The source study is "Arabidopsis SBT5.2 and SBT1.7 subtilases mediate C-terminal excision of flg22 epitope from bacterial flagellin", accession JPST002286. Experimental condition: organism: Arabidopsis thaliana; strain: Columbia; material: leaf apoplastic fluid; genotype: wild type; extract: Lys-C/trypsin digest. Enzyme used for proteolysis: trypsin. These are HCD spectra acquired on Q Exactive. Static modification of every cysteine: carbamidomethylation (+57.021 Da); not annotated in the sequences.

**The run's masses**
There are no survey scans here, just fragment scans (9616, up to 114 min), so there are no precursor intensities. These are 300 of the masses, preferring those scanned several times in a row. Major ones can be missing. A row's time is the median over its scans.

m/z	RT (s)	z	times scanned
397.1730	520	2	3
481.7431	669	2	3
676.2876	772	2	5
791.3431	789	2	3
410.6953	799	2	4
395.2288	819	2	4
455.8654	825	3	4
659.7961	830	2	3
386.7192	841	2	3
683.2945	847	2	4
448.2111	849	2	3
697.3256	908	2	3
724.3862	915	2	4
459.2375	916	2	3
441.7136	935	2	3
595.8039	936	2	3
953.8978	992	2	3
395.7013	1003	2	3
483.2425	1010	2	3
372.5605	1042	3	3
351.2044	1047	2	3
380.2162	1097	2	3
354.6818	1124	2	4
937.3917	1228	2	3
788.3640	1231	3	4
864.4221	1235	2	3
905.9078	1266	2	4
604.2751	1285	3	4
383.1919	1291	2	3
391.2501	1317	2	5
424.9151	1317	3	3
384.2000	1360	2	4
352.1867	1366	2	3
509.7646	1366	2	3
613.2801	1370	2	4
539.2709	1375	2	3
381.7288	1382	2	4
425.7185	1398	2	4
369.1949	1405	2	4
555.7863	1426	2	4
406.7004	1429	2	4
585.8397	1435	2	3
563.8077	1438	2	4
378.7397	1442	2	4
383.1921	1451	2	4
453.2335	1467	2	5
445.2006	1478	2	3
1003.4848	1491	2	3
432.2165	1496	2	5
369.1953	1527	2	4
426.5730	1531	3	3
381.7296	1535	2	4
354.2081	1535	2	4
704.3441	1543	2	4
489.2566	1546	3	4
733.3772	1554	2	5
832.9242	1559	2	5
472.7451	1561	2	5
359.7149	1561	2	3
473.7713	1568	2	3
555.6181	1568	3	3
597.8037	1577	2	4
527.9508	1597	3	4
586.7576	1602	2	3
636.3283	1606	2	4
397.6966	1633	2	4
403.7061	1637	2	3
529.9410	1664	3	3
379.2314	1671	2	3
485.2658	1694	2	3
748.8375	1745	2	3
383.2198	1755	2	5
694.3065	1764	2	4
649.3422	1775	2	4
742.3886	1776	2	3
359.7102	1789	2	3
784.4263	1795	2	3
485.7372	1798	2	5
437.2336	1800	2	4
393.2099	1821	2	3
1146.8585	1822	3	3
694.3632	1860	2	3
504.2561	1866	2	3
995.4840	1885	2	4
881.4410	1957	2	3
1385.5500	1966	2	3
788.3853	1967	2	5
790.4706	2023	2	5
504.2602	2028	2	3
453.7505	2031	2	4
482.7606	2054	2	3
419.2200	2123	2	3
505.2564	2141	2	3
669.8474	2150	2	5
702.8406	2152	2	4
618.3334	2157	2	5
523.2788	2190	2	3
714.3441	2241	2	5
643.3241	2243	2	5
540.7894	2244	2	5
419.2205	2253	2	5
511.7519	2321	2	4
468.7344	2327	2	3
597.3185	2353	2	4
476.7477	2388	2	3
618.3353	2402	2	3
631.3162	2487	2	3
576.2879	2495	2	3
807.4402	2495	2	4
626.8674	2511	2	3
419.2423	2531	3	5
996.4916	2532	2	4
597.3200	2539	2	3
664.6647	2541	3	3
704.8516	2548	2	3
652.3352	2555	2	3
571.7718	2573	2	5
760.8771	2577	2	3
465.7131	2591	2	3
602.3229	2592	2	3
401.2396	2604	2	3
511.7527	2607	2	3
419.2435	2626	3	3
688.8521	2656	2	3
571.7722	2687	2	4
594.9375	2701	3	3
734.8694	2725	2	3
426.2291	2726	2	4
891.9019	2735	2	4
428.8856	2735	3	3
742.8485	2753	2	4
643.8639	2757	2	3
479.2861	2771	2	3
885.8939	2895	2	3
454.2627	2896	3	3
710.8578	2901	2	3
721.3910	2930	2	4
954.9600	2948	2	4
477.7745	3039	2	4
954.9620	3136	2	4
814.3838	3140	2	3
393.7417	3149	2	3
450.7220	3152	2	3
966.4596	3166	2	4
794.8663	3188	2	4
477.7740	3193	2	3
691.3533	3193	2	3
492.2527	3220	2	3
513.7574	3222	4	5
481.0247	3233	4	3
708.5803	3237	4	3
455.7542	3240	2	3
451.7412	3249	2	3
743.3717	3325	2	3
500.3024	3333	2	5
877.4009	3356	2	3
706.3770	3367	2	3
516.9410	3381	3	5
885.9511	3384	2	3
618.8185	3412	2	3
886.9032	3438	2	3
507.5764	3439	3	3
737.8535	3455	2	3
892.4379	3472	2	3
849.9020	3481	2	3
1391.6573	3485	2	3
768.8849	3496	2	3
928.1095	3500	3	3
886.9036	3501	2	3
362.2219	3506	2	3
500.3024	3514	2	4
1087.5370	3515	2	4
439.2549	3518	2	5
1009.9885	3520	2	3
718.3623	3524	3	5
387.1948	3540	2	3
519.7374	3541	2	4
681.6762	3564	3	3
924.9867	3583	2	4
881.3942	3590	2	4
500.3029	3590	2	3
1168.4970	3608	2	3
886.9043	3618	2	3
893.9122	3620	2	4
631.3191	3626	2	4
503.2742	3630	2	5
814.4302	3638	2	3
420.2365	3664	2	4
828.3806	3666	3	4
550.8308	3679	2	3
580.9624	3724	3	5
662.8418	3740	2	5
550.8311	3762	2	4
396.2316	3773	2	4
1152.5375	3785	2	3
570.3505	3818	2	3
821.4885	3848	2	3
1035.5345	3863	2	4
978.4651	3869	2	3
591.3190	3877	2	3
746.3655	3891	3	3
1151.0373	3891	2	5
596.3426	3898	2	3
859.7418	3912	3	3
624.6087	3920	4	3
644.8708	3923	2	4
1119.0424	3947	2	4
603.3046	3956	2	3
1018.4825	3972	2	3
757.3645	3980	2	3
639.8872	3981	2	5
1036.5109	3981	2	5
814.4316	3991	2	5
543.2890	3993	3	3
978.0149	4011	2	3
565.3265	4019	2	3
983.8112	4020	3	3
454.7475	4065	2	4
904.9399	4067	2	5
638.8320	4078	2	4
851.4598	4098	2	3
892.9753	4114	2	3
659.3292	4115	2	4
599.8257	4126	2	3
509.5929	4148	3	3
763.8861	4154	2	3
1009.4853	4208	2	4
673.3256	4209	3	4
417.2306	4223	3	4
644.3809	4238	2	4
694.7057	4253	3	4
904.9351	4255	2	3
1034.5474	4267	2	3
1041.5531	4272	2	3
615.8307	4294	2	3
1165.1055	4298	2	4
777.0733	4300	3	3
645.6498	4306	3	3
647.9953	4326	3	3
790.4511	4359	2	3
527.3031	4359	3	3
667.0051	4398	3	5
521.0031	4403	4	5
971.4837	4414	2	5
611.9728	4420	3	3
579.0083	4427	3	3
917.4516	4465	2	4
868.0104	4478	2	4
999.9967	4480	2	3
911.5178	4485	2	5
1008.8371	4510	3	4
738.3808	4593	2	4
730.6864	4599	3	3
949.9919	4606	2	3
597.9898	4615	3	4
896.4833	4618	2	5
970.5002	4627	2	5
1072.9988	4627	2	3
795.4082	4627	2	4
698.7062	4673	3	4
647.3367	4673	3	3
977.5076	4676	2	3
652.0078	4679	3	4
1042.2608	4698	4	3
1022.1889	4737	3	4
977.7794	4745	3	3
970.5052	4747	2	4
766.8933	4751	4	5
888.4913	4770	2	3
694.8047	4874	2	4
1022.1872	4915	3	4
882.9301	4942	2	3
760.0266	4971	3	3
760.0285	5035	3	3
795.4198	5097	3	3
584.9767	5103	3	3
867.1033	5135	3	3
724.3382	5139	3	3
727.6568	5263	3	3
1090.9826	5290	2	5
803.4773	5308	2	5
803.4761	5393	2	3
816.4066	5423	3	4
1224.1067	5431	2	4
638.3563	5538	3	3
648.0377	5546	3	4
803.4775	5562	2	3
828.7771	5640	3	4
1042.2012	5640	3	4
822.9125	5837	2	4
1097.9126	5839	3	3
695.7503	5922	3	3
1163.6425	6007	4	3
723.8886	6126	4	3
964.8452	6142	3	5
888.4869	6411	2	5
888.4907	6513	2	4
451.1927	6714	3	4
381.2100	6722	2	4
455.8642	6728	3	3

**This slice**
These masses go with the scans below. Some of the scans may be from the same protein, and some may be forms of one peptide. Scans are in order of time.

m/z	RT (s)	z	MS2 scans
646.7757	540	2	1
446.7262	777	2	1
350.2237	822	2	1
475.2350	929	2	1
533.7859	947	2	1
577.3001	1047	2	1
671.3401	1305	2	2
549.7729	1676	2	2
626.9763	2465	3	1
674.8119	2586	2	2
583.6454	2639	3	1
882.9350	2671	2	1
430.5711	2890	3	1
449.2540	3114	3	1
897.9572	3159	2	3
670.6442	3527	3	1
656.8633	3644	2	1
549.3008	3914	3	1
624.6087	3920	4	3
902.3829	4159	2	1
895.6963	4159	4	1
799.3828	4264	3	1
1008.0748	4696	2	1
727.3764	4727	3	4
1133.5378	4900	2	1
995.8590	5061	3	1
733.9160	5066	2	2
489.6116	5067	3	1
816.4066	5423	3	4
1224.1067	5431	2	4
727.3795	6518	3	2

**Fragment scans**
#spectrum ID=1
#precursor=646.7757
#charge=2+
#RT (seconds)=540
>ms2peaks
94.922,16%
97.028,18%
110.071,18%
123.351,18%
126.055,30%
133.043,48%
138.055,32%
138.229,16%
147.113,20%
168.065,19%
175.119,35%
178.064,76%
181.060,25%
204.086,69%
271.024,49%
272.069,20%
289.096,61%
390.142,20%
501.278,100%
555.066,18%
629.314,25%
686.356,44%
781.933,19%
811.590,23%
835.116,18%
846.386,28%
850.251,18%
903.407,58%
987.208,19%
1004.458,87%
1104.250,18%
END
Hits: {"CQTGCGQPTQR": 0.99}
Ions assigned:
* 501.278 = y4+
* 1004.458 = y9+
* 289.096 = b2+
* 903.407 = y8+
* 133.043 = a1+
* 686.356 = y6+
* 175.119 = y1+
* 846.386 = y7+
* 272.069 = b2-NH3+
* 390.142 = b3+

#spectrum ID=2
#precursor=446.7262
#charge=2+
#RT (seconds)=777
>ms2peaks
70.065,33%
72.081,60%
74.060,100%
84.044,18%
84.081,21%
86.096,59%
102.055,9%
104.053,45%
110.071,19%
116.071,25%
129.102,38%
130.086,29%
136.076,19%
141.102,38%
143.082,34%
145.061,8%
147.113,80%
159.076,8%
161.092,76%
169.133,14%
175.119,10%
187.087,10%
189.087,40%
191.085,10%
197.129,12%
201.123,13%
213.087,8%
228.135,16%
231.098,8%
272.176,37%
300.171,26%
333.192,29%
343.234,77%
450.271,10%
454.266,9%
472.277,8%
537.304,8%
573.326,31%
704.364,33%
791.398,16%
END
Hits: {"TSMTEPVK": 0.99}
Ions assigned:
* 74.060 = a1+
* 147.113 = y1+
* 343.234 = y3+
* 161.092 = a2+
* 72.081 = immonium V
* 104.053 = immonium M
* 189.087 = b2+
* 129.102 = y1-H2O+
* 70.065 = immonium P
* 704.364 = y6+
* 573.326 = y5+
* 130.086 = y1-NH3+
* 84.081 = immonium K-NH3
* 84.044 = immonium E-H2O
* 791.398 = y7+
* 169.133 = internal-PV-CO
* 197.129 = internal-PV
* 454.266 = y4-H2O+
* 102.055 = immonium E
* 213.087 = internal-TE-H2O
* 231.098 = internal-TE
* 472.277 = y4+

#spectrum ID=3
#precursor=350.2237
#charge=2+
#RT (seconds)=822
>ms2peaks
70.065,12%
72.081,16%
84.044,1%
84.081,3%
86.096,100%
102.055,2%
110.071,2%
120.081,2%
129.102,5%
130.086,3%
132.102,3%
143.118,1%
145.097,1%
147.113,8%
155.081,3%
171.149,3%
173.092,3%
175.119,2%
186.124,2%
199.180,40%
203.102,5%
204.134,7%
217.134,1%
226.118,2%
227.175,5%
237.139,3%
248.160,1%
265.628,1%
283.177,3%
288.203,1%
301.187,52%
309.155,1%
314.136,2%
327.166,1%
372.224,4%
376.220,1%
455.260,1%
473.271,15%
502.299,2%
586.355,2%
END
Hits: {"LLPGATK": 0.98}
Ions assigned:
* 86.096 = immonium L/I
* 301.187 = y3-H2O+
* 199.180 = a2+
* 473.271 = y5+
* 70.065 = immonium P
* 147.113 = y1+
* 129.102 = y1-H2O+
* 227.175 = b2+
* 155.081 = internal-PG
* 84.081 = immonium K-NH3
* 237.139 = y5++
* 173.092 = internal-AT
* 130.086 = y1-NH3+
* 586.355 = y6+
* 226.118 = internal-PGA
* 455.260 = y5-H2O+
* 376.220 = y4+
* 145.097 = internal-AT-CO
* 248.160 = y2+
* 327.166 = internal-PGAT

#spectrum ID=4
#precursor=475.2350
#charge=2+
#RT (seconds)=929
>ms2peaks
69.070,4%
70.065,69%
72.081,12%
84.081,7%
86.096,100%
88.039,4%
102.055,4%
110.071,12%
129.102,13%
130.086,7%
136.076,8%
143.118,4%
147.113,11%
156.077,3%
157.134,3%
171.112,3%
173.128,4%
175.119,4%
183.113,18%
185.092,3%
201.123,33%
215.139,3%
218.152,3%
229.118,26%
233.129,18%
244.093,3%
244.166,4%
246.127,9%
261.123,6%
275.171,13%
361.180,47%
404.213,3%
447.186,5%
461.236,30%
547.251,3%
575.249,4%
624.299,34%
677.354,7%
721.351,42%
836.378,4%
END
Hits: {"IDPYGEGAK": 0.99}
Ions assigned:
* 86.096 = immonium L/I
* 70.065 = immonium P
* 361.180 = y7++
* 721.351 = y7+
* 624.299 = y6+
* 201.123 = a2+
* 461.236 = y5+
* 229.118 = b2+
* 233.129 = internal-PY-CO
* 129.102 = y1-H2O+
* 275.171 = y3+
* 147.113 = y1+
* 136.076 = immonium Y
* 130.086 = y1-NH3+
* 84.081 = immonium K-NH3
* 261.123 = internal-PY
* 447.186 = internal-PYGE
* 575.249 = internal-PYGEGA
* 102.055 = immonium E
* 88.039 = immonium D
* 836.378 = y8+
* 244.093 = internal-GEG
* 404.213 = y4+
* 218.152 = y2+

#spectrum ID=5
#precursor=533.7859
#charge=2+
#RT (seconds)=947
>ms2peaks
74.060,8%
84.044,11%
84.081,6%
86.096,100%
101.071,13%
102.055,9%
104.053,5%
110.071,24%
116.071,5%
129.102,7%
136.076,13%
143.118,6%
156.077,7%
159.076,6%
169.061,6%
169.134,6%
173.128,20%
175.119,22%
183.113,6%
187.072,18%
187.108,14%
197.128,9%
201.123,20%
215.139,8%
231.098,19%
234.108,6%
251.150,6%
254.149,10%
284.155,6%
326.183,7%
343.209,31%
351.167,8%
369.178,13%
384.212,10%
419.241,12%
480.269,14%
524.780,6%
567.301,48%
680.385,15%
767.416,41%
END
Hits: {"EGISISHPAR": 0.99}
Ions assigned:
* 86.096 = immonium L/I
* 567.301 = y5+
* 767.416 = y7+
* 343.209 = y3+
* 110.071 = immonium H
* 175.119 = y1+
* 201.123 = internal-IS
* 173.128 = internal-IS-CO
* 187.072 = b2+
* 680.385 = y6+
* 480.269 = y4+
* 369.178 = b4-H2O+
* 84.044 = immonium E-H2O
* 384.212 = y7++
* 102.055 = a1+
* 326.183 = y3-NH3+
* 169.061 = b2-H2O+
* 284.155 = y5++
* 183.113 = internal-IS-H2O
* 524.780 = parent-H2O++
* 159.076 = a2+

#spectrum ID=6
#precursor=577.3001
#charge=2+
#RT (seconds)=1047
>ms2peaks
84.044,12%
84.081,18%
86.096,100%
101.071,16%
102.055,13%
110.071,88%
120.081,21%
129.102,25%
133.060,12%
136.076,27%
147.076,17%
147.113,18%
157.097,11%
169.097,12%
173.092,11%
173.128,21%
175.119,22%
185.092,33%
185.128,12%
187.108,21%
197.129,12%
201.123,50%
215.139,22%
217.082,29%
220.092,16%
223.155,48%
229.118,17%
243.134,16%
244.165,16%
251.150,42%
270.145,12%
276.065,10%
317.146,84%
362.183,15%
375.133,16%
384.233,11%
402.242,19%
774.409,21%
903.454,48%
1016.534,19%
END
Hits: {"HLEGLEGAATR": 0.80, "something else": 0.20}
Ions assigned:
* 86.096 = immonium L/I
* 110.071 = immonium H
* 223.155 = a2+
* 903.454 = y9+
* 251.150 = b2+
* 175.119 = y1+
* 774.409 = y8+
* 1016.534 = y10+
* 362.183 = b3-H2O+
* 102.055 = immonium E
* 84.044 = immonium E-H2O

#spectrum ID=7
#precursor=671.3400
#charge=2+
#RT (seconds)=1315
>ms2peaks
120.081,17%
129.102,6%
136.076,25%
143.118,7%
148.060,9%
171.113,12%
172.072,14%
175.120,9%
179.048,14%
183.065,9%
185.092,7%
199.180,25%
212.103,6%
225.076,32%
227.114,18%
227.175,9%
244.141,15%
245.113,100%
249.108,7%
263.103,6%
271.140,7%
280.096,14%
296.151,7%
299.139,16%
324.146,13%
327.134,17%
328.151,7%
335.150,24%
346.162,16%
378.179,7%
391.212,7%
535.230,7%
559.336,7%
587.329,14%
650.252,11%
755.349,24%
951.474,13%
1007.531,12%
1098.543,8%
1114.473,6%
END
Hits: {"SRFPVPPPECR": 0.99}
Ions assigned:
* 335.150 = y2+
* 755.349 = y6+
* 227.114 = b2-NH3+
* 120.081 = immonium F
* 244.141 = b2+
* 587.329 = b5+
* 951.474 = y8+
* 1007.531 = b9+
* 175.120 = y1+
* 1098.543 = y9+
* 378.179 = y6++
* 559.336 = a5+
* 391.212 = b3+

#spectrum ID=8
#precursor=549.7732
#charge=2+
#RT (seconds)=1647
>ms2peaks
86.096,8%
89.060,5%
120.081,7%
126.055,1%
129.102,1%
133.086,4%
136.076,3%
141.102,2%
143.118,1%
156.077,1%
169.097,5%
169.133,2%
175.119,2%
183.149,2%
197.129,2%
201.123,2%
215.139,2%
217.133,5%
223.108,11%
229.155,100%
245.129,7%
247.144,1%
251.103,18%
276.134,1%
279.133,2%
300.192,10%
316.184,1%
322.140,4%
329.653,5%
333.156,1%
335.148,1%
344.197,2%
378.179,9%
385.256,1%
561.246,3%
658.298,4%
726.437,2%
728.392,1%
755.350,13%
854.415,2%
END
Compared with scan 7, this peptide measures about 243.13 Da lighter. Recurring here: scan 7's y1+, y2+, y6+ and y6++. Moved by the same mass: that scan's b5+ to 344.197 (b3+ here).
Hits: {"FPVPPPECR": 0.99}
Ions assigned:
* 755.350 = y6+
* 378.179 = y6++
* 120.081 = immonium F
* 245.129 = b2+
* 217.133 = a2+
* 329.653 = y5++
* 658.298 = y5+
* 561.246 = y4+
* 854.415 = y7+
* 175.119 = y1+
* 344.197 = b3+
* 335.148 = y2+

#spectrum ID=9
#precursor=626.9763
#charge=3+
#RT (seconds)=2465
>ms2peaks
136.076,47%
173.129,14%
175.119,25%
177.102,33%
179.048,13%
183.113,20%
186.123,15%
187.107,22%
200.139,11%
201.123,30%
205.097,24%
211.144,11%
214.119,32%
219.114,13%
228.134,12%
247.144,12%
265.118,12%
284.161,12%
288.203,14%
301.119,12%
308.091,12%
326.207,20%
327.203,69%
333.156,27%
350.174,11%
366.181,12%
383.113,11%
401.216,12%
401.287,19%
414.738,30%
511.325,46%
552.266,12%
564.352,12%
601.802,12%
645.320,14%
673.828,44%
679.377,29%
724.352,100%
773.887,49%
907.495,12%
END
Hits: {"GFQVTGSVCDASLRPER": 0.99}
Ions assigned:
* 724.352 = y13++
* 773.887 = y14++
* 673.828 = y12++
* 177.102 = a2+
* 201.123 = internal-VT
* 414.738 = y7++
* 333.156 = b3+
* 175.119 = y1+
* 205.097 = b2+
* 187.107 = internal-SV
* 183.113 = internal-VT-H2O
* 645.320 = y11++
* 173.129 = internal-VT-CO
* 552.266 = y9++
* 228.134 = internal-QV
* 601.802 = y10++
* 401.216 = y3+
* 200.139 = internal-QV-CO

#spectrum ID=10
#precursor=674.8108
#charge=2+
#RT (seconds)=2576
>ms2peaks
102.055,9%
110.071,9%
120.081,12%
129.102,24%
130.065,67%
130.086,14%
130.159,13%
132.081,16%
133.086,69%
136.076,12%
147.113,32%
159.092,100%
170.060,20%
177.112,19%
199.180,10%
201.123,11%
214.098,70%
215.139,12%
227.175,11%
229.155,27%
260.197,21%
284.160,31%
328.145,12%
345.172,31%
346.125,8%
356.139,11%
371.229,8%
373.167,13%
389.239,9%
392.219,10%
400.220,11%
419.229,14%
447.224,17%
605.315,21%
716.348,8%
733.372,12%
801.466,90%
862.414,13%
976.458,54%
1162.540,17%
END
Hits: {"WWNEQSEEIK": 0.99}
Ions assigned:
* 159.092 = immonium W
* 976.458 = y8+
* 147.113 = y1+
* 345.172 = a2+
* 129.102 = y1-H2O+
* 605.315 = y5+
* 260.197 = y2+
* 1162.540 = y9+
* 130.086 = y1-NH3+
* 862.414 = y7+
* 373.167 = b2+
* 733.372 = y6+
* 102.055 = immonium E
* 389.239 = y3+
* 371.229 = y3-H2O+
* 346.125 = internal-SEE
* 716.348 = y6-NH3+

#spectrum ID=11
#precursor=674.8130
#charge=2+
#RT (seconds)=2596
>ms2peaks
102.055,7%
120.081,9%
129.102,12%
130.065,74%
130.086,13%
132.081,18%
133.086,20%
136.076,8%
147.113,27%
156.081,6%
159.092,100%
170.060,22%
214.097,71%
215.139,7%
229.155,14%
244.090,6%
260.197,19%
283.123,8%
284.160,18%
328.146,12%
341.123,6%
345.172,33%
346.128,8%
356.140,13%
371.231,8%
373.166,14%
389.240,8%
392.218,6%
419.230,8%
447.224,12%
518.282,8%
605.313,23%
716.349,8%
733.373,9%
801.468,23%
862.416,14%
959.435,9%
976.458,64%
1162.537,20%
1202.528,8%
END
Same precursor as scan 10 and at about the same time. Shared peaks include that scan's y1+, y2+, y3+, y5+, y6+, y7+, y8+ and y9+.
Hits: {"WWNEQSEEIK": 0.99}
Ions assigned:
* 159.092 = immonium W
* 976.458 = y8+
* 345.172 = a2+
* 147.113 = y1+
* 605.313 = y5+
* 1162.537 = y9+
* 260.197 = y2+
* 373.166 = b2+
* 862.416 = y7+
* 130.086 = y1-NH3+
* 129.102 = y1-H2O+
* 733.373 = y6+
* 959.435 = y8-NH3+
* 371.231 = y3-H2O+
* 389.240 = y3+
* 518.282 = y4+
* 716.349 = y6-NH3+
* 102.055 = immonium E
* 244.090 = internal-NE

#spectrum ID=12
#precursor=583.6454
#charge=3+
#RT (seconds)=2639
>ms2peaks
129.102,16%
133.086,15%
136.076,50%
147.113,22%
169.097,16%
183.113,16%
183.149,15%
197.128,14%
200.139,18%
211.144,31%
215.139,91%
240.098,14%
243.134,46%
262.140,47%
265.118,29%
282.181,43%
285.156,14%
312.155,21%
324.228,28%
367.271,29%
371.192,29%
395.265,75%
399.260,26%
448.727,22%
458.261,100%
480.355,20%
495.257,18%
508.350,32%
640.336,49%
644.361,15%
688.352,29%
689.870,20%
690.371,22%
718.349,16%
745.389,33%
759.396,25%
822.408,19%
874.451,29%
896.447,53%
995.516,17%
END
Hits: {"LEQVGNLVHDSVPVDK": 0.99}
Ions assigned:
* 458.261 = y4+
* 215.139 = a2+
* 896.447 = y8+
* 640.336 = y12++
* 262.140 = y2+
* 243.134 = b2+
* 745.389 = y14-NH3++
* 371.192 = b3+
* 759.396 = y7+
* 448.727 = y8++
* 147.113 = y1+
* 690.371 = y13++ isotope
* 312.155 = internal-PVD
* 689.870 = y13++
* 995.516 = y9+
* 129.102 = y1-H2O+
* 644.361 = y6+
* 285.156 = internal-QVG
* 197.128 = internal-VP

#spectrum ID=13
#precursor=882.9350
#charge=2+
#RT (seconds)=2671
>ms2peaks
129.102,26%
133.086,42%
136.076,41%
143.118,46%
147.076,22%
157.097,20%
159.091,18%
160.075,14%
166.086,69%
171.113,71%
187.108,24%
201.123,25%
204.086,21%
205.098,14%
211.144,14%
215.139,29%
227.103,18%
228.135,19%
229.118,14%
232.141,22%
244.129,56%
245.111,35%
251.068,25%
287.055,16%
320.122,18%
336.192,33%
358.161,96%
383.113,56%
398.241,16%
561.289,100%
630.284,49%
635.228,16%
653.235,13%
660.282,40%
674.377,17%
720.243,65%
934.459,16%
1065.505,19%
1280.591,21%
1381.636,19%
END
Hits: {"VGVQTSQMEMLPTDTK": 0.90}
Ions assigned:
* 561.289 = y5+
* 129.102 = a2+
* 1280.591 = y11+
* 157.097 = b2+
* 1065.505 = y9+
* 1381.636 = y12+
* 674.377 = y6+
* 934.459 = y8+

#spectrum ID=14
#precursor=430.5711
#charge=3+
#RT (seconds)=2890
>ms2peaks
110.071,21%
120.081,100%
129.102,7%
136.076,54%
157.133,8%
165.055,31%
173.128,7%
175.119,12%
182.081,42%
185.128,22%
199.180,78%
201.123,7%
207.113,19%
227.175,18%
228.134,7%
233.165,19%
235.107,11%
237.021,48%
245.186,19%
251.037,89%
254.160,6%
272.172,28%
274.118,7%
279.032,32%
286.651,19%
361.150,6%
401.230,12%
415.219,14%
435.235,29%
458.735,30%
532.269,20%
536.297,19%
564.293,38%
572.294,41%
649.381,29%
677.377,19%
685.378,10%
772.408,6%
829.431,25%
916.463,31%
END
Hits: {"ILFSGSIHYPR": 0.85, "LLFSGSIHYPR": 0.10}
The I/L forms fit the peaks equally well.
Ions assigned for the leading candidate:
* 120.081 = immonium F
* 199.180 = a2+
* 136.076 = immonium Y
* 572.294 = y4+
* 916.463 = y8+
* 458.735 = y8++
* 435.235 = y3+
* 272.172 = y2+
* 829.431 = y7+
* 110.071 = immonium H
* 532.269 = y9++
* 207.113 = internal-FS-CO
* 286.651 = y4++
* 227.175 = b2+
* 415.219 = y7++
* 175.119 = y1+
* 235.107 = internal-FS
* 685.378 = y5+
* 173.128 = internal-SI-CO
* 201.123 = internal-SI
* 772.408 = y6+
* 254.160 = y2-H2O+

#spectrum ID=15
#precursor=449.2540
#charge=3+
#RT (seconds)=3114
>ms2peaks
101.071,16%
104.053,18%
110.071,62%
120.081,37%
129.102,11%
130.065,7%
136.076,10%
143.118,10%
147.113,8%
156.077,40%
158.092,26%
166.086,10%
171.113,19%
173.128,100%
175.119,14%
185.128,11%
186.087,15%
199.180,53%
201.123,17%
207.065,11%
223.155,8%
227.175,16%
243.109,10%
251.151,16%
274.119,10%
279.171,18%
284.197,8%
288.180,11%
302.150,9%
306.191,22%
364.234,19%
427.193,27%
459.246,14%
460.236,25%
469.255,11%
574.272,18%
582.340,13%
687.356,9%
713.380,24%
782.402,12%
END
Hits: {"TVLIHLELPSSH": 0.99}
Ions assigned:
* 173.128 = a2+
* 110.071 = immonium H
* 156.077 = y1+
* 427.193 = y4+
* 460.236 = y8++
* 364.234 = internal-LIH
* 201.123 = b2+
* 782.402 = y7+
* 243.109 = y2+

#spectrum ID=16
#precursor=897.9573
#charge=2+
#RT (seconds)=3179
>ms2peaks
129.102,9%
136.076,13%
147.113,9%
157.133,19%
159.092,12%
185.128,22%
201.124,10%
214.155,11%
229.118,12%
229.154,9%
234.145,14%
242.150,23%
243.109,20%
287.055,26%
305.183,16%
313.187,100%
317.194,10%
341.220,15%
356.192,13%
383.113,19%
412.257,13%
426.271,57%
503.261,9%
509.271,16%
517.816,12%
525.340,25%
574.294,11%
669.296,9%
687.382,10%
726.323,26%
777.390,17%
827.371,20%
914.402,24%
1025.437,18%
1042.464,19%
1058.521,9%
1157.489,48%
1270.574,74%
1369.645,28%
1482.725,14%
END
Hits: {"AIQLVLDQSTGCGFASK": 0.99}
Ions assigned:
* 313.187 = b3+
* 1270.574 = y12+
* 426.271 = b4+
* 1157.489 = y11+
* 1369.645 = y13+
* 726.323 = y7+
* 525.340 = b5+
* 914.402 = y9+
* 242.150 = internal-IQ
* 185.128 = b2+
* 827.371 = y8+
* 1042.464 = y10+
* 157.133 = a2+
* 1025.437 = y10-NH3+
* 509.271 = y5+
* 305.183 = y3+
* 341.220 = internal-QLV
* 234.145 = y2+
* 1482.725 = y14+
* 229.118 = internal-LD
* 214.155 = internal-IQ-CO
* 201.124 = internal-LD-CO
* 147.113 = y1+
* 669.296 = y6+
* 129.102 = y1-H2O+

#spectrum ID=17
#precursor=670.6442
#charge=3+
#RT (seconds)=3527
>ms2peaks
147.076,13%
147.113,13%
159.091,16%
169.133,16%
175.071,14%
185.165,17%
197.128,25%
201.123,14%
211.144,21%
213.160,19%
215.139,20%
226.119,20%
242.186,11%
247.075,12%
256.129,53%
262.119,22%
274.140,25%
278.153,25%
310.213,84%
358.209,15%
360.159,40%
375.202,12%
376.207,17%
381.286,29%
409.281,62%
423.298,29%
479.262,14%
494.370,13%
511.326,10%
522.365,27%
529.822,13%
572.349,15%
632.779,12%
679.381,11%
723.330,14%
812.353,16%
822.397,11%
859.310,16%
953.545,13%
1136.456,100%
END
Hits: {"SSVLMDIKPWDDETDMK": 0.90}
Ions assigned:
* 1136.456 = y9+
* 256.129 = b3-H2O+
* 360.159 = internal-LMD
* 278.153 = y2+
* 274.140 = b3+
* 159.091 = immonium W
* 812.353 = y13++
* 175.071 = b2+
* 147.113 = y1+
* 147.076 = a2+
* 632.779 = y10++

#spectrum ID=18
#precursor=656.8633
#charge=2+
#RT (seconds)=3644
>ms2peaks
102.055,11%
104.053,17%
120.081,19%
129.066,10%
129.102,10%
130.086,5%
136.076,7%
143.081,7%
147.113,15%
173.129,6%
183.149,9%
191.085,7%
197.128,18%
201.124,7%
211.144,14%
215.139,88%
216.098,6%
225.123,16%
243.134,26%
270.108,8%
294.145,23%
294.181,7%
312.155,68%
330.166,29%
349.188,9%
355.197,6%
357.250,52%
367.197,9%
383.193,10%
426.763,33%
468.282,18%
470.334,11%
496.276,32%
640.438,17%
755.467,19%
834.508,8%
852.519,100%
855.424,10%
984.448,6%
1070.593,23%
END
Hits: {"EISMPN[Deamidated]GLLPLK": 0.99}
Ions assigned:
* 852.519 = y8+
* 215.139 = a2+
* 312.155 = b3-H2O+
* 357.250 = y3+
* 426.763 = y8++
* 496.276 = internal-PN[Deamidated]GLL
* 330.166 = b3+
* 243.134 = b2+
* 1070.593 = y10+
* 755.467 = y7+
* 104.053 = immonium M
* 640.438 = y6+
* 225.123 = b2-H2O+
* 147.113 = y1+
* 211.144 = internal-LP
* 102.055 = a1+
* 470.334 = y4+
* 383.193 = internal-PN[Deamidated]GL
* 129.102 = y1-H2O+
* 183.149 = internal-LP-CO
* 270.108 = internal-PN[Deamidated]G
* 201.124 = internal-IS
* 173.129 = internal-IS-CO
* 130.086 = y1-NH3+

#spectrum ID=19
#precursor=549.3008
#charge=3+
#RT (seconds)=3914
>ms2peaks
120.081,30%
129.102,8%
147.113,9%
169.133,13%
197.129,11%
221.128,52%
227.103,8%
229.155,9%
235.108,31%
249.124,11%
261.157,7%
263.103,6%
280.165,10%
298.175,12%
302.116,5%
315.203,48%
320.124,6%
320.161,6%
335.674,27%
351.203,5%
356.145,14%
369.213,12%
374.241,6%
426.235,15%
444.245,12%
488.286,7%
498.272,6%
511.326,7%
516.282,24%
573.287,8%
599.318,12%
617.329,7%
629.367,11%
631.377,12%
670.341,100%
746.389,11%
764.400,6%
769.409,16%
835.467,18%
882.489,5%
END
Hits: {"TFPVTAFIVPEEPAK": 0.98}
Ions assigned:
* 670.341 = y6+
* 221.128 = a2+
* 315.203 = y3+
* 120.081 = immonium F
* 335.674 = y6++
* 516.282 = internal-PVTAF
* 769.409 = y7+
* 426.235 = y4-H2O+
* 356.145 = internal-PEE
* 169.133 = internal-PV-CO
* 369.213 = internal-PVTA
* 298.175 = y3-NH3+
* 444.245 = y4+
* 599.318 = b6-H2O+
* 629.367 = internal-PVTAFI
* 746.389 = b7-H2O+
* 197.129 = internal-PV
* 249.124 = b2+
* 147.113 = y1+
* 227.103 = internal-PE
* 129.102 = y1-H2O+
* 573.287 = y5+
* 617.329 = b6+
* 320.161 = internal-TAF
* 764.400 = b7+
* 882.489 = y8+
Likely also present: DFGFSGILGGK, charge 2, m/z 549.28; its peaks: y3+ 261.157, b2+ 263.103, b3+ 320.124, y4+ 374.241, y7+ 631.377, y9+ 835.467

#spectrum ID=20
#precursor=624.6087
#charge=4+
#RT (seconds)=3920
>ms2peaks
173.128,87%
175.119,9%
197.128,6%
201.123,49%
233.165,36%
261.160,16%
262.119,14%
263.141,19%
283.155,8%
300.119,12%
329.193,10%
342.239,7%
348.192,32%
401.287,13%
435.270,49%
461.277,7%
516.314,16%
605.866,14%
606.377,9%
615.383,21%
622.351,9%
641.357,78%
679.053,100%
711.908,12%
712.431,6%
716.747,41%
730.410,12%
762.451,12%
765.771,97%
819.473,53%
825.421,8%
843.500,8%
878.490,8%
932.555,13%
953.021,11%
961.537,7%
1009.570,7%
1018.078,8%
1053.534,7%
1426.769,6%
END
Hits: {"TVFIIGATNRPDIIDSALLRPGR": 0.90}
Ions assigned:
* 679.053 = y19+++
* 765.771 = y21+++
* 173.128 = a2+
* 641.357 = y18+++
* 201.123 = b2+
* 435.270 = y8++
* 716.747 = y20+++
* 233.165 = internal-FI-CO
* 348.192 = b3+
* 261.160 = internal-FI
* 605.866 = y11++
* 711.908 = y13++
* 953.021 = y18-NH3++
* 329.193 = y3+
* 175.119 = y1+
* 622.351 = y17+++
* 1018.078 = y19++
* 461.277 = b4+
* 1009.570 = y19-NH3++
* 961.537 = y18++

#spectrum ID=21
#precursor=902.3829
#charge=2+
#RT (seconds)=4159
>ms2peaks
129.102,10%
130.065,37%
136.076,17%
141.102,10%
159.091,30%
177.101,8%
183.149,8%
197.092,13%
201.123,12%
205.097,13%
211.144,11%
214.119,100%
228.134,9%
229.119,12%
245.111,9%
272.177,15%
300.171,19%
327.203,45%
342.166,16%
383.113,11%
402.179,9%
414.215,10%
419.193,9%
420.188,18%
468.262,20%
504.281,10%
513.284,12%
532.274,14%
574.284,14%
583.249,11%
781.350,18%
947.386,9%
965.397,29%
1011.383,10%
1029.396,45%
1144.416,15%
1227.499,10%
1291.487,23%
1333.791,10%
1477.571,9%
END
Hits: {"VNLWFDPSM[Oxidation]DYHTY": 0.95}
Ions assigned:
* 214.119 = b2+
* 327.203 = b3+
* 1029.396 = y8+
* 159.091 = immonium W
* 965.397 = y8-CH4SO+
* 1291.487 = y10+
* 300.171 = internal-LW
* 420.188 = y3+
* 136.076 = immonium Y
* 272.177 = internal-LW-CO
* 1144.416 = y9+
* 197.092 = b2-NH3+
* 513.284 = b4+
* 583.249 = y4+
* 1011.383 = y8-H2O+
* 414.215 = internal-NLW
* 1227.499 = y10-CH4SO+
* 1477.571 = y11+
* 402.179 = y3-H2O+
* 228.134 = internal-NL

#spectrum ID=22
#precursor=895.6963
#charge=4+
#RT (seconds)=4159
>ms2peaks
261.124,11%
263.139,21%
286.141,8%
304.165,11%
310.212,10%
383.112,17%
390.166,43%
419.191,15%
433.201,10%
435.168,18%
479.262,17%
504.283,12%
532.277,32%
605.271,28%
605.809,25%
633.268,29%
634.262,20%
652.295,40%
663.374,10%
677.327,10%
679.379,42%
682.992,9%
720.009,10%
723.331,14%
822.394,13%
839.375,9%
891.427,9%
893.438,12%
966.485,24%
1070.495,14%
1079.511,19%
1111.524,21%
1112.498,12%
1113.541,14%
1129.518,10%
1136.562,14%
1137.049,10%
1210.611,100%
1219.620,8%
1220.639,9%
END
Hits: {"LPVVGGDVSVHDSEGHEVESQLVPFTDEYVALR": 0.60, "something else": 0.40}
Ions assigned:
* 1210.611 = y10+
* 605.809 = y10++
* 966.485 = y8+
* 1079.511 = b21++
* 1113.541 = y9+
* 1070.495 = b21-H2O++
* 677.327 = b20+++
* 720.009 = b21+++
* 310.212 = b3+
* 891.427 = parent-NH3++++

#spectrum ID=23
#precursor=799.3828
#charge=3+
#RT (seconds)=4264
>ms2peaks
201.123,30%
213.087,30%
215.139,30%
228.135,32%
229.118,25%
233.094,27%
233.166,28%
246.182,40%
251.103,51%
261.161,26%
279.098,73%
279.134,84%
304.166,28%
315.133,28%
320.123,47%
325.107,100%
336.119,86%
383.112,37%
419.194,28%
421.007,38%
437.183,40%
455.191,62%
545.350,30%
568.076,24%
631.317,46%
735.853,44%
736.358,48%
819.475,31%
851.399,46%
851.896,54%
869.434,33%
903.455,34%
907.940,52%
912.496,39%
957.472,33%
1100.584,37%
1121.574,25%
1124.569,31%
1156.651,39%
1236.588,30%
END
Hits: {"YDGFVISGSPHDAFGDADWIVK": 0.90}
Ions assigned:
* 336.119 = b3+
* 279.098 = b2+
* 851.896 = y16++ isotope
* 907.940 = y17++
* 251.103 = a2+
* 736.358 = y13++ isotope
* 320.123 = internal-DGF
* 851.399 = y16++
* 735.853 = y13++
* 246.182 = y2+
* 903.455 = y8+
* 957.472 = y18++
* 545.350 = y4+
* 1236.588 = y11+
* 304.166 = internal-GFV
* 419.194 = internal-DGFV
* 1121.574 = y10+

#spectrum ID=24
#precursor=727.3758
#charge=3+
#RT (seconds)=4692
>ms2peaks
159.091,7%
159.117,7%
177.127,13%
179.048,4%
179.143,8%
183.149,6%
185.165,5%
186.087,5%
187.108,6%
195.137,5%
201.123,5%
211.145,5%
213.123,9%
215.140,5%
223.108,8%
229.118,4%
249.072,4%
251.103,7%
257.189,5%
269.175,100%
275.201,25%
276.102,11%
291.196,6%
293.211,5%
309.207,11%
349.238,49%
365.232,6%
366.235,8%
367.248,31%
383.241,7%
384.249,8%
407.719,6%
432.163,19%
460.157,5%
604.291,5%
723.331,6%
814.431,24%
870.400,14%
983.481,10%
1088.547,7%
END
Hits: {"EHVEVEFIVGNIPIDDGIGK": 0.90}
Ions assigned:
* 814.431 = y8+
* 870.400 = b7+
* 983.481 = b8+
* 723.331 = b6+
* 407.719 = y8++
* 187.108 = y2-NH3+
* 604.291 = y6+

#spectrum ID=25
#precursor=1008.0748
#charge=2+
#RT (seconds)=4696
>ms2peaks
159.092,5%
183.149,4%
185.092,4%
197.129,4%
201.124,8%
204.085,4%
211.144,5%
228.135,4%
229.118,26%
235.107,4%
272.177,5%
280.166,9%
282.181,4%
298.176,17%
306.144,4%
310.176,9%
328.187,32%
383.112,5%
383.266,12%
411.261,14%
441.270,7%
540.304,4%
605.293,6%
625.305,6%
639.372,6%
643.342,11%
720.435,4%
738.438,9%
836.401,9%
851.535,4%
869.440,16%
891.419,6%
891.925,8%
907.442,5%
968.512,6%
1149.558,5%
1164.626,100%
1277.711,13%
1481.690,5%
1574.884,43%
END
Hits: {"EVVLPSLIPVVPEPELER": 0.90}
Ions assigned:
* 1164.626 = y10+
* 1574.884 = y14+
* 328.187 = b3+
* 229.118 = b2+
* 298.176 = internal-LPS
* 869.440 = y7+
* 411.261 = internal-LPSL
* 1277.711 = y11+
* 643.342 = y5+
* 738.438 = b7+
* 310.176 = b3-H2O+
* 280.166 = internal-LPS-H2O
* 201.124 = a2+
* 441.270 = b4+
* 968.512 = y8+
* 211.144 = internal-LP
* 197.129 = internal-PV
* 183.149 = internal-LP-CO
* 185.092 = internal-PS
* 720.435 = b7-H2O+
* 851.535 = b8+

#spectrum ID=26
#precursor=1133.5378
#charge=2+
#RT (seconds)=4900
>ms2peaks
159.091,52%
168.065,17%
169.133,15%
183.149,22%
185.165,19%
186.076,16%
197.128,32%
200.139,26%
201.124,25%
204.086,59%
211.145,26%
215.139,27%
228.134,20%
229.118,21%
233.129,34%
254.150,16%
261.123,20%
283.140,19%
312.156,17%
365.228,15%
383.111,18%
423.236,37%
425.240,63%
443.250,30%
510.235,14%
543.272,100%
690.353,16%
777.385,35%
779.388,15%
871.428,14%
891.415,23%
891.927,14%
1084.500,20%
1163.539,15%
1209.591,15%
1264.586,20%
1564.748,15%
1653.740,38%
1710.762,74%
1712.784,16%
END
Hits: {"LDITIGPYETYEDEIFGYK": 0.90}
Ions assigned:
* 1710.762 = y14+
* 425.240 = b4-H2O+
* 1653.740 = y13+
* 443.250 = b4+
* 201.124 = a2+
* 229.118 = b2+
* 1264.586 = y10+
* 1163.539 = y9+
* 871.428 = y7+

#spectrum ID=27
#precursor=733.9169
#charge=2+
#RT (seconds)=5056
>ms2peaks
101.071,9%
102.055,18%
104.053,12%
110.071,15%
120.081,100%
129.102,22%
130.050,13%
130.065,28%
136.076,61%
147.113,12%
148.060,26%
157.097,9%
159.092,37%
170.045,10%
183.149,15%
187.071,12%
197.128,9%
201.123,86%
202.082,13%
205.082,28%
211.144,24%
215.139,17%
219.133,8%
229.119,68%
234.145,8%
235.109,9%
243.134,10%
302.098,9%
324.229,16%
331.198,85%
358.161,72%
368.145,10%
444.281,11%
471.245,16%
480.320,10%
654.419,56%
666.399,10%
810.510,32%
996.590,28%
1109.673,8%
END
Hits: {"DIELWGVPLLPSK": 0.99}
Ions assigned:
* 201.123 = a2+
* 331.198 = y3+
* 358.161 = b3+
* 229.119 = b2+
* 654.419 = y6+
* 159.092 = immonium W
* 810.510 = y8+
* 996.590 = y9+
* 211.144 = internal-PL
* 129.102 = y1-H2O+
* 102.055 = immonium E
* 215.139 = internal-IE-CO
* 471.245 = b4+
* 324.229 = internal-PLL
* 183.149 = internal-PL-CO
* 147.113 = y1+
* 444.281 = y4+
* 243.134 = internal-IE
* 197.128 = internal-VP
* 157.097 = internal-GV
* 234.145 = y2+
* 1109.673 = y10+

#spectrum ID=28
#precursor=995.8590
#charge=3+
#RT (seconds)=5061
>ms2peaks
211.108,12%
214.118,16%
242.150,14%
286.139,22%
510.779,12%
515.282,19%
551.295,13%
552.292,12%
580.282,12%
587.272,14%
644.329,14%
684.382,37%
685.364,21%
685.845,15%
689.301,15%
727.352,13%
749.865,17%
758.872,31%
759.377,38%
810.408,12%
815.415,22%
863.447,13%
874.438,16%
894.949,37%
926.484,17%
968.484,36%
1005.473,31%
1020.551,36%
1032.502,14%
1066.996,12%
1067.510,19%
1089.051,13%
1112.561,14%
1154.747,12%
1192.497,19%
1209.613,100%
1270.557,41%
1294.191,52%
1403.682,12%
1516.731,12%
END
Hits: {"EVGLPPGVLNVLTGFGSEAGAPLASHPGVDK": 0.60, "something else": 0.40}
Ions assigned:
* 1294.191 = y27++
* 1020.551 = y10+
* 286.139 = b3+
* 515.282 = y5+
* 810.408 = y8+
* 510.779 = y10++
* 211.108 = b2-H2O+

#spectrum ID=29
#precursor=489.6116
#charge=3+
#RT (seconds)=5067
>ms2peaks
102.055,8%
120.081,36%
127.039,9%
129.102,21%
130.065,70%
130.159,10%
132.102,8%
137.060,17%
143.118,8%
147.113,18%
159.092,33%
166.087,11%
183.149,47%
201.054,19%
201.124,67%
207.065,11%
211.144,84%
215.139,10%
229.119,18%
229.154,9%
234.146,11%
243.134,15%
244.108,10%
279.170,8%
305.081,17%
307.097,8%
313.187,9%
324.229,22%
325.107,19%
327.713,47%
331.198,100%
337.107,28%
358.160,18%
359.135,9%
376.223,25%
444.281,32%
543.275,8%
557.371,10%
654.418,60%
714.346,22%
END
The same neutral mass as scan 27, in a different charge state and at about the same time. Shared peaks include scan 27's b2+, b3+, y1+, y2+, y3+, y4+ and y6+.
Hits: {"DIELWGVPLLPSK": 0.99}
Ions assigned:
* 331.198 = y3+
* 211.144 = internal-PL
* 201.124 = a2+
* 654.418 = y6+
* 183.149 = internal-PL-CO
* 327.713 = y6++
* 159.092 = immonium W
* 444.281 = y4+
* 714.346 = b6+
* 324.229 = internal-PLL
* 129.102 = y1-H2O+
* 229.119 = b2+
* 358.160 = b3+
* 147.113 = y1+
* 243.134 = internal-IE
* 234.146 = y2+
* 215.139 = internal-IE-CO
* 557.371 = y5+
* 244.108 = internal-WG
* 313.187 = y3-H2O+
* 102.055 = immonium E

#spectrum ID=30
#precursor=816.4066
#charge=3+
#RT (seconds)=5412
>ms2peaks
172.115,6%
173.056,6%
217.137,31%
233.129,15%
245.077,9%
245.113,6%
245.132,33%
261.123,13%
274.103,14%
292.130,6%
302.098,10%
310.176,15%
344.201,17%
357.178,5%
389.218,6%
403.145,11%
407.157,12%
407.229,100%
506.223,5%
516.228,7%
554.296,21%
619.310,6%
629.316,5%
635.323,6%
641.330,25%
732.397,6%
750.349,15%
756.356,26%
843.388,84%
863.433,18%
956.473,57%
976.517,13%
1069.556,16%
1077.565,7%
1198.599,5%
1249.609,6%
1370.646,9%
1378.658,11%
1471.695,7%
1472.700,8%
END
Hits: {"MLVYQDLLTGDELLSDSFPYK": 0.99}
Ions assigned:
* 407.229 = y3+
* 843.388 = y7+
* 956.473 = y8+
* 245.132 = b2+
* 217.137 = a2+
* 756.356 = y6+
* 641.330 = y5+
* 554.296 = y4+
* 863.433 = b7+
* 344.201 = b3+
* 1069.556 = y9+
* 750.349 = b6+
* 233.129 = internal-PY-CO
* 310.176 = y2+
* 274.103 = internal-TGD
* 261.123 = internal-PY
* 976.517 = b8+
* 407.157 = internal-YQD
* 403.145 = internal-TGDE
* 1378.658 = b12+
* 302.098 = internal-GDE
* 1370.646 = y12+
* 245.077 = internal-DE
* 1472.700 = y13+ isotope
* 1471.695 = y13+
* 1077.565 = b9+
* 389.218 = y3-H2O+
* 292.130 = internal-YQ
* 1249.609 = b11+
* 635.323 = b5+
* 173.056 = internal-GD
* 1198.599 = y10+
* 506.223 = internal-VYQD
* 357.178 = internal-QDL

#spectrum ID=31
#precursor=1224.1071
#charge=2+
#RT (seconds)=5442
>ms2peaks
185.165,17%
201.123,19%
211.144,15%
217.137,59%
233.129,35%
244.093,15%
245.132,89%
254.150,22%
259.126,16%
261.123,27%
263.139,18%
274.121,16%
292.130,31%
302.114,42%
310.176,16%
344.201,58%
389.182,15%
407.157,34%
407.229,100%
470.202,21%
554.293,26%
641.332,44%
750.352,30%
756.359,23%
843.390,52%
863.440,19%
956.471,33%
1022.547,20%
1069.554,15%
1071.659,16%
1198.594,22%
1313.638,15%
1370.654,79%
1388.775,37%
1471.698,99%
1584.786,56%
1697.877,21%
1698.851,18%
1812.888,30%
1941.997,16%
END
The same neutral mass as scan 30, at another charge. Shared peaks include scan 30's y5+, y6+, y7+, y8+, y9+, y10+, y12+ and y13+.
Hits: {"MLVYQDLLTGDELLSDSFPYK": 0.99}
Ions assigned:
* 407.229 = y3+
* 1471.698 = y13+
* 245.132 = b2+
* 1370.654 = y12+
* 217.137 = a2+
* 344.201 = b3+
* 1584.786 = y14+
* 843.390 = y7+
* 641.332 = y5+
* 233.129 = internal-PY-CO
* 407.157 = internal-YQD
* 956.471 = y8+
* 292.130 = internal-YQ
* 1812.888 = y16+
* 750.352 = b6+
* 261.123 = internal-PY
* 554.293 = y4+
* 756.359 = y6+
* 1198.594 = y10+
* 1697.877 = y15+
* 863.440 = b7+
* 201.123 = internal-LS
* 263.139 = internal-VY
* 310.176 = y2+
* 1313.638 = y11+
* 244.093 = internal-QD
* 1069.554 = y9+

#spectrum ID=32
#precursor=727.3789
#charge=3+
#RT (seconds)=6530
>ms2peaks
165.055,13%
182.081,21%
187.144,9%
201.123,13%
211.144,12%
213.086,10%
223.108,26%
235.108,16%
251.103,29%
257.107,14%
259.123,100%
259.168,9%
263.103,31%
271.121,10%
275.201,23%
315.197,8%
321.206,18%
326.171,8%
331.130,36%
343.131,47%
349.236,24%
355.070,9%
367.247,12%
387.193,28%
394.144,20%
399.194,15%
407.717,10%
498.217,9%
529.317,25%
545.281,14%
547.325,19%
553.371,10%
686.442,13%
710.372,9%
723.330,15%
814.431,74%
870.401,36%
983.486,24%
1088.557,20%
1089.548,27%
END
The same precursor as scan 24, but 31 min later. Recurring here: that scan's b6+, b7+, b8+, y8+ and y8++.
Hits: {"EHVEVEFIVGNIPIDDGIGK": 0.60, "something else": 0.40}
Ions assigned:
* 814.431 = y8+
* 870.401 = b7+
* 983.486 = b8+
* 723.330 = b6+
* 407.717 = y8++

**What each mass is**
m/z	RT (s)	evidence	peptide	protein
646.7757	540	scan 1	CQTGCGQPTQR	BGAL3
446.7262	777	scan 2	TSMTEPVK	At5g13980
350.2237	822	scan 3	LLPGATK	NUDT3
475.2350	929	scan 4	IDPYGEGAK	At5g13980
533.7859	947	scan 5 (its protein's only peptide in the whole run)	EGISISHPAR	CHLI1 (or a close relative) (rests on one peptide)
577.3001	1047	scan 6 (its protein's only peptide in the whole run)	HLEGLEGAATR (uncertain)	NAD-dependent epimerase/dehydratase domain-containing protein (A0A178UP34), if the peptide is right (rests on one peptide)
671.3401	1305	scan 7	SRFPVPPPECR	XTH6
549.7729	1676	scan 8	FPVPPPECR	XTH6 (or a close relative)
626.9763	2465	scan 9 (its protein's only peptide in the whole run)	GFQVTGSVCDASLRPER	At1g07440 (rests on one peptide)
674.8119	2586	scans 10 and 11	WWNEQSEEIK	At5g13980
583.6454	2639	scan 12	LEQVGNLVHDSVPVDK	At5g27470
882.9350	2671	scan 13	VGVQTSQMEMLPTDTK	BGAL3
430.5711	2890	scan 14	ILFSGSIHYPR	BGAL3 (or a close relative)
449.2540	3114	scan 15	TVLIHLELPSSH	At5g13980
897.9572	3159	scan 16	AIQLVLDQSTGCGFASK	XTH6
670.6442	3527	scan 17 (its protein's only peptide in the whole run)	SSVLMDIKPWDDETDMK	At2g18110 (rests on one peptide)
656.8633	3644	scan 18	EISMPN[Deamidated]GLLPLK	Uncharacterized protein (A0A178W8C5)
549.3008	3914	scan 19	TFPVTAFIVPEEPAK	Uncharacterized protein (A0A178W8C5)
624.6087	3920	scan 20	TVFIIGATNRPDIIDSALLRPGR	CDC48A (or a close relative)
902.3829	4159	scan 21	VNLWFDPSM[Oxidation]DYHTY	XTH6
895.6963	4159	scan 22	LPVVGGDVSVHDSEGHEVESQLVPFTDEYVALR (uncertain)	At5g13980, if the peptide is right
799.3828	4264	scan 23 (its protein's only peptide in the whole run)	YDGFVISGSPHDAFGDADWIVK	GGP3 (rests on one peptide)
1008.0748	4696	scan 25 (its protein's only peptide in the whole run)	EVVLPSLIPVVPEPELER	RD2 (rests on one peptide)
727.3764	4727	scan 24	EHVEVEFIVGNIPIDDGIGK	At5g13980
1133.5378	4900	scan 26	LDITIGPYETYEDEIFGYK	NUDT3
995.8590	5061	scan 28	EVGLPPGVLNVLTGFGSEAGAPLASHPGVDK (uncertain)	ALDH10A8, if the peptide is right
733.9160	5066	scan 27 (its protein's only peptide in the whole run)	DIELWGVPLLPSK	PATL4 (rests on one peptide)
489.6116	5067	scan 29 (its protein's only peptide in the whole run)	DIELWGVPLLPSK	PATL4 (rests on one peptide)
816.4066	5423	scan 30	MLVYQDLLTGDELLSDSFPYK	TCTP1 (or a close relative)
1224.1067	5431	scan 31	MLVYQDLLTGDELLSDSFPYK	TCTP1 (or a close relative)
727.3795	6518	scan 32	EHVEVEFIVGNIPIDDGIGK (uncertain)	At5g13980, if the peptide is right

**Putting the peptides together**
- Scans 1, 13 and 14: 3 peptides of Beta-galactosidase 3 (BGAL3, Q9SCV9, Arabidopsis thaliana). These scans cover residues 48-58, 423-438 and 687-697 of its 856 residues. 1 of the peptides could also come from a close relative.
- Scans 2, 4, 10, 11, 15 and 24: 5 peptides of Probable alpha-mannosidase At5g13980 (At5g13980, Q8LPJ3, Arabidopsis thaliana). These scans cover residues 101-110, 620-627, 701-720, 845-853 and 1005-1016 of its 1024 residues. Scans 22 and 32 may belong here too.
- Scans 3 and 26: 2 peptides of Nudix hydrolase 3 (NUDT3, Q8L831, Arabidopsis thaliana). These scans cover residues 296-302 and 448-466 of its 772 residues.
- Scans 7, 8, 16 and 21: 4 peptides of Probable xyloglucan endotransglucosylase/hydrolase protein 6 (XTH6, Q8LF99, Arabidopsis thaliana). These scans cover residues 56-72, 142-155 and 281-291 of its 292 residues. 1 of the peptides could also come from a close relative.
- Scans 18 and 19: 2 peptides of Uncharacterized protein (AXX17_At1g09210, A0A178W8C5, Arabidopsis thaliana). These scans cover residues 31-42 and 130-144 of its 179 residues.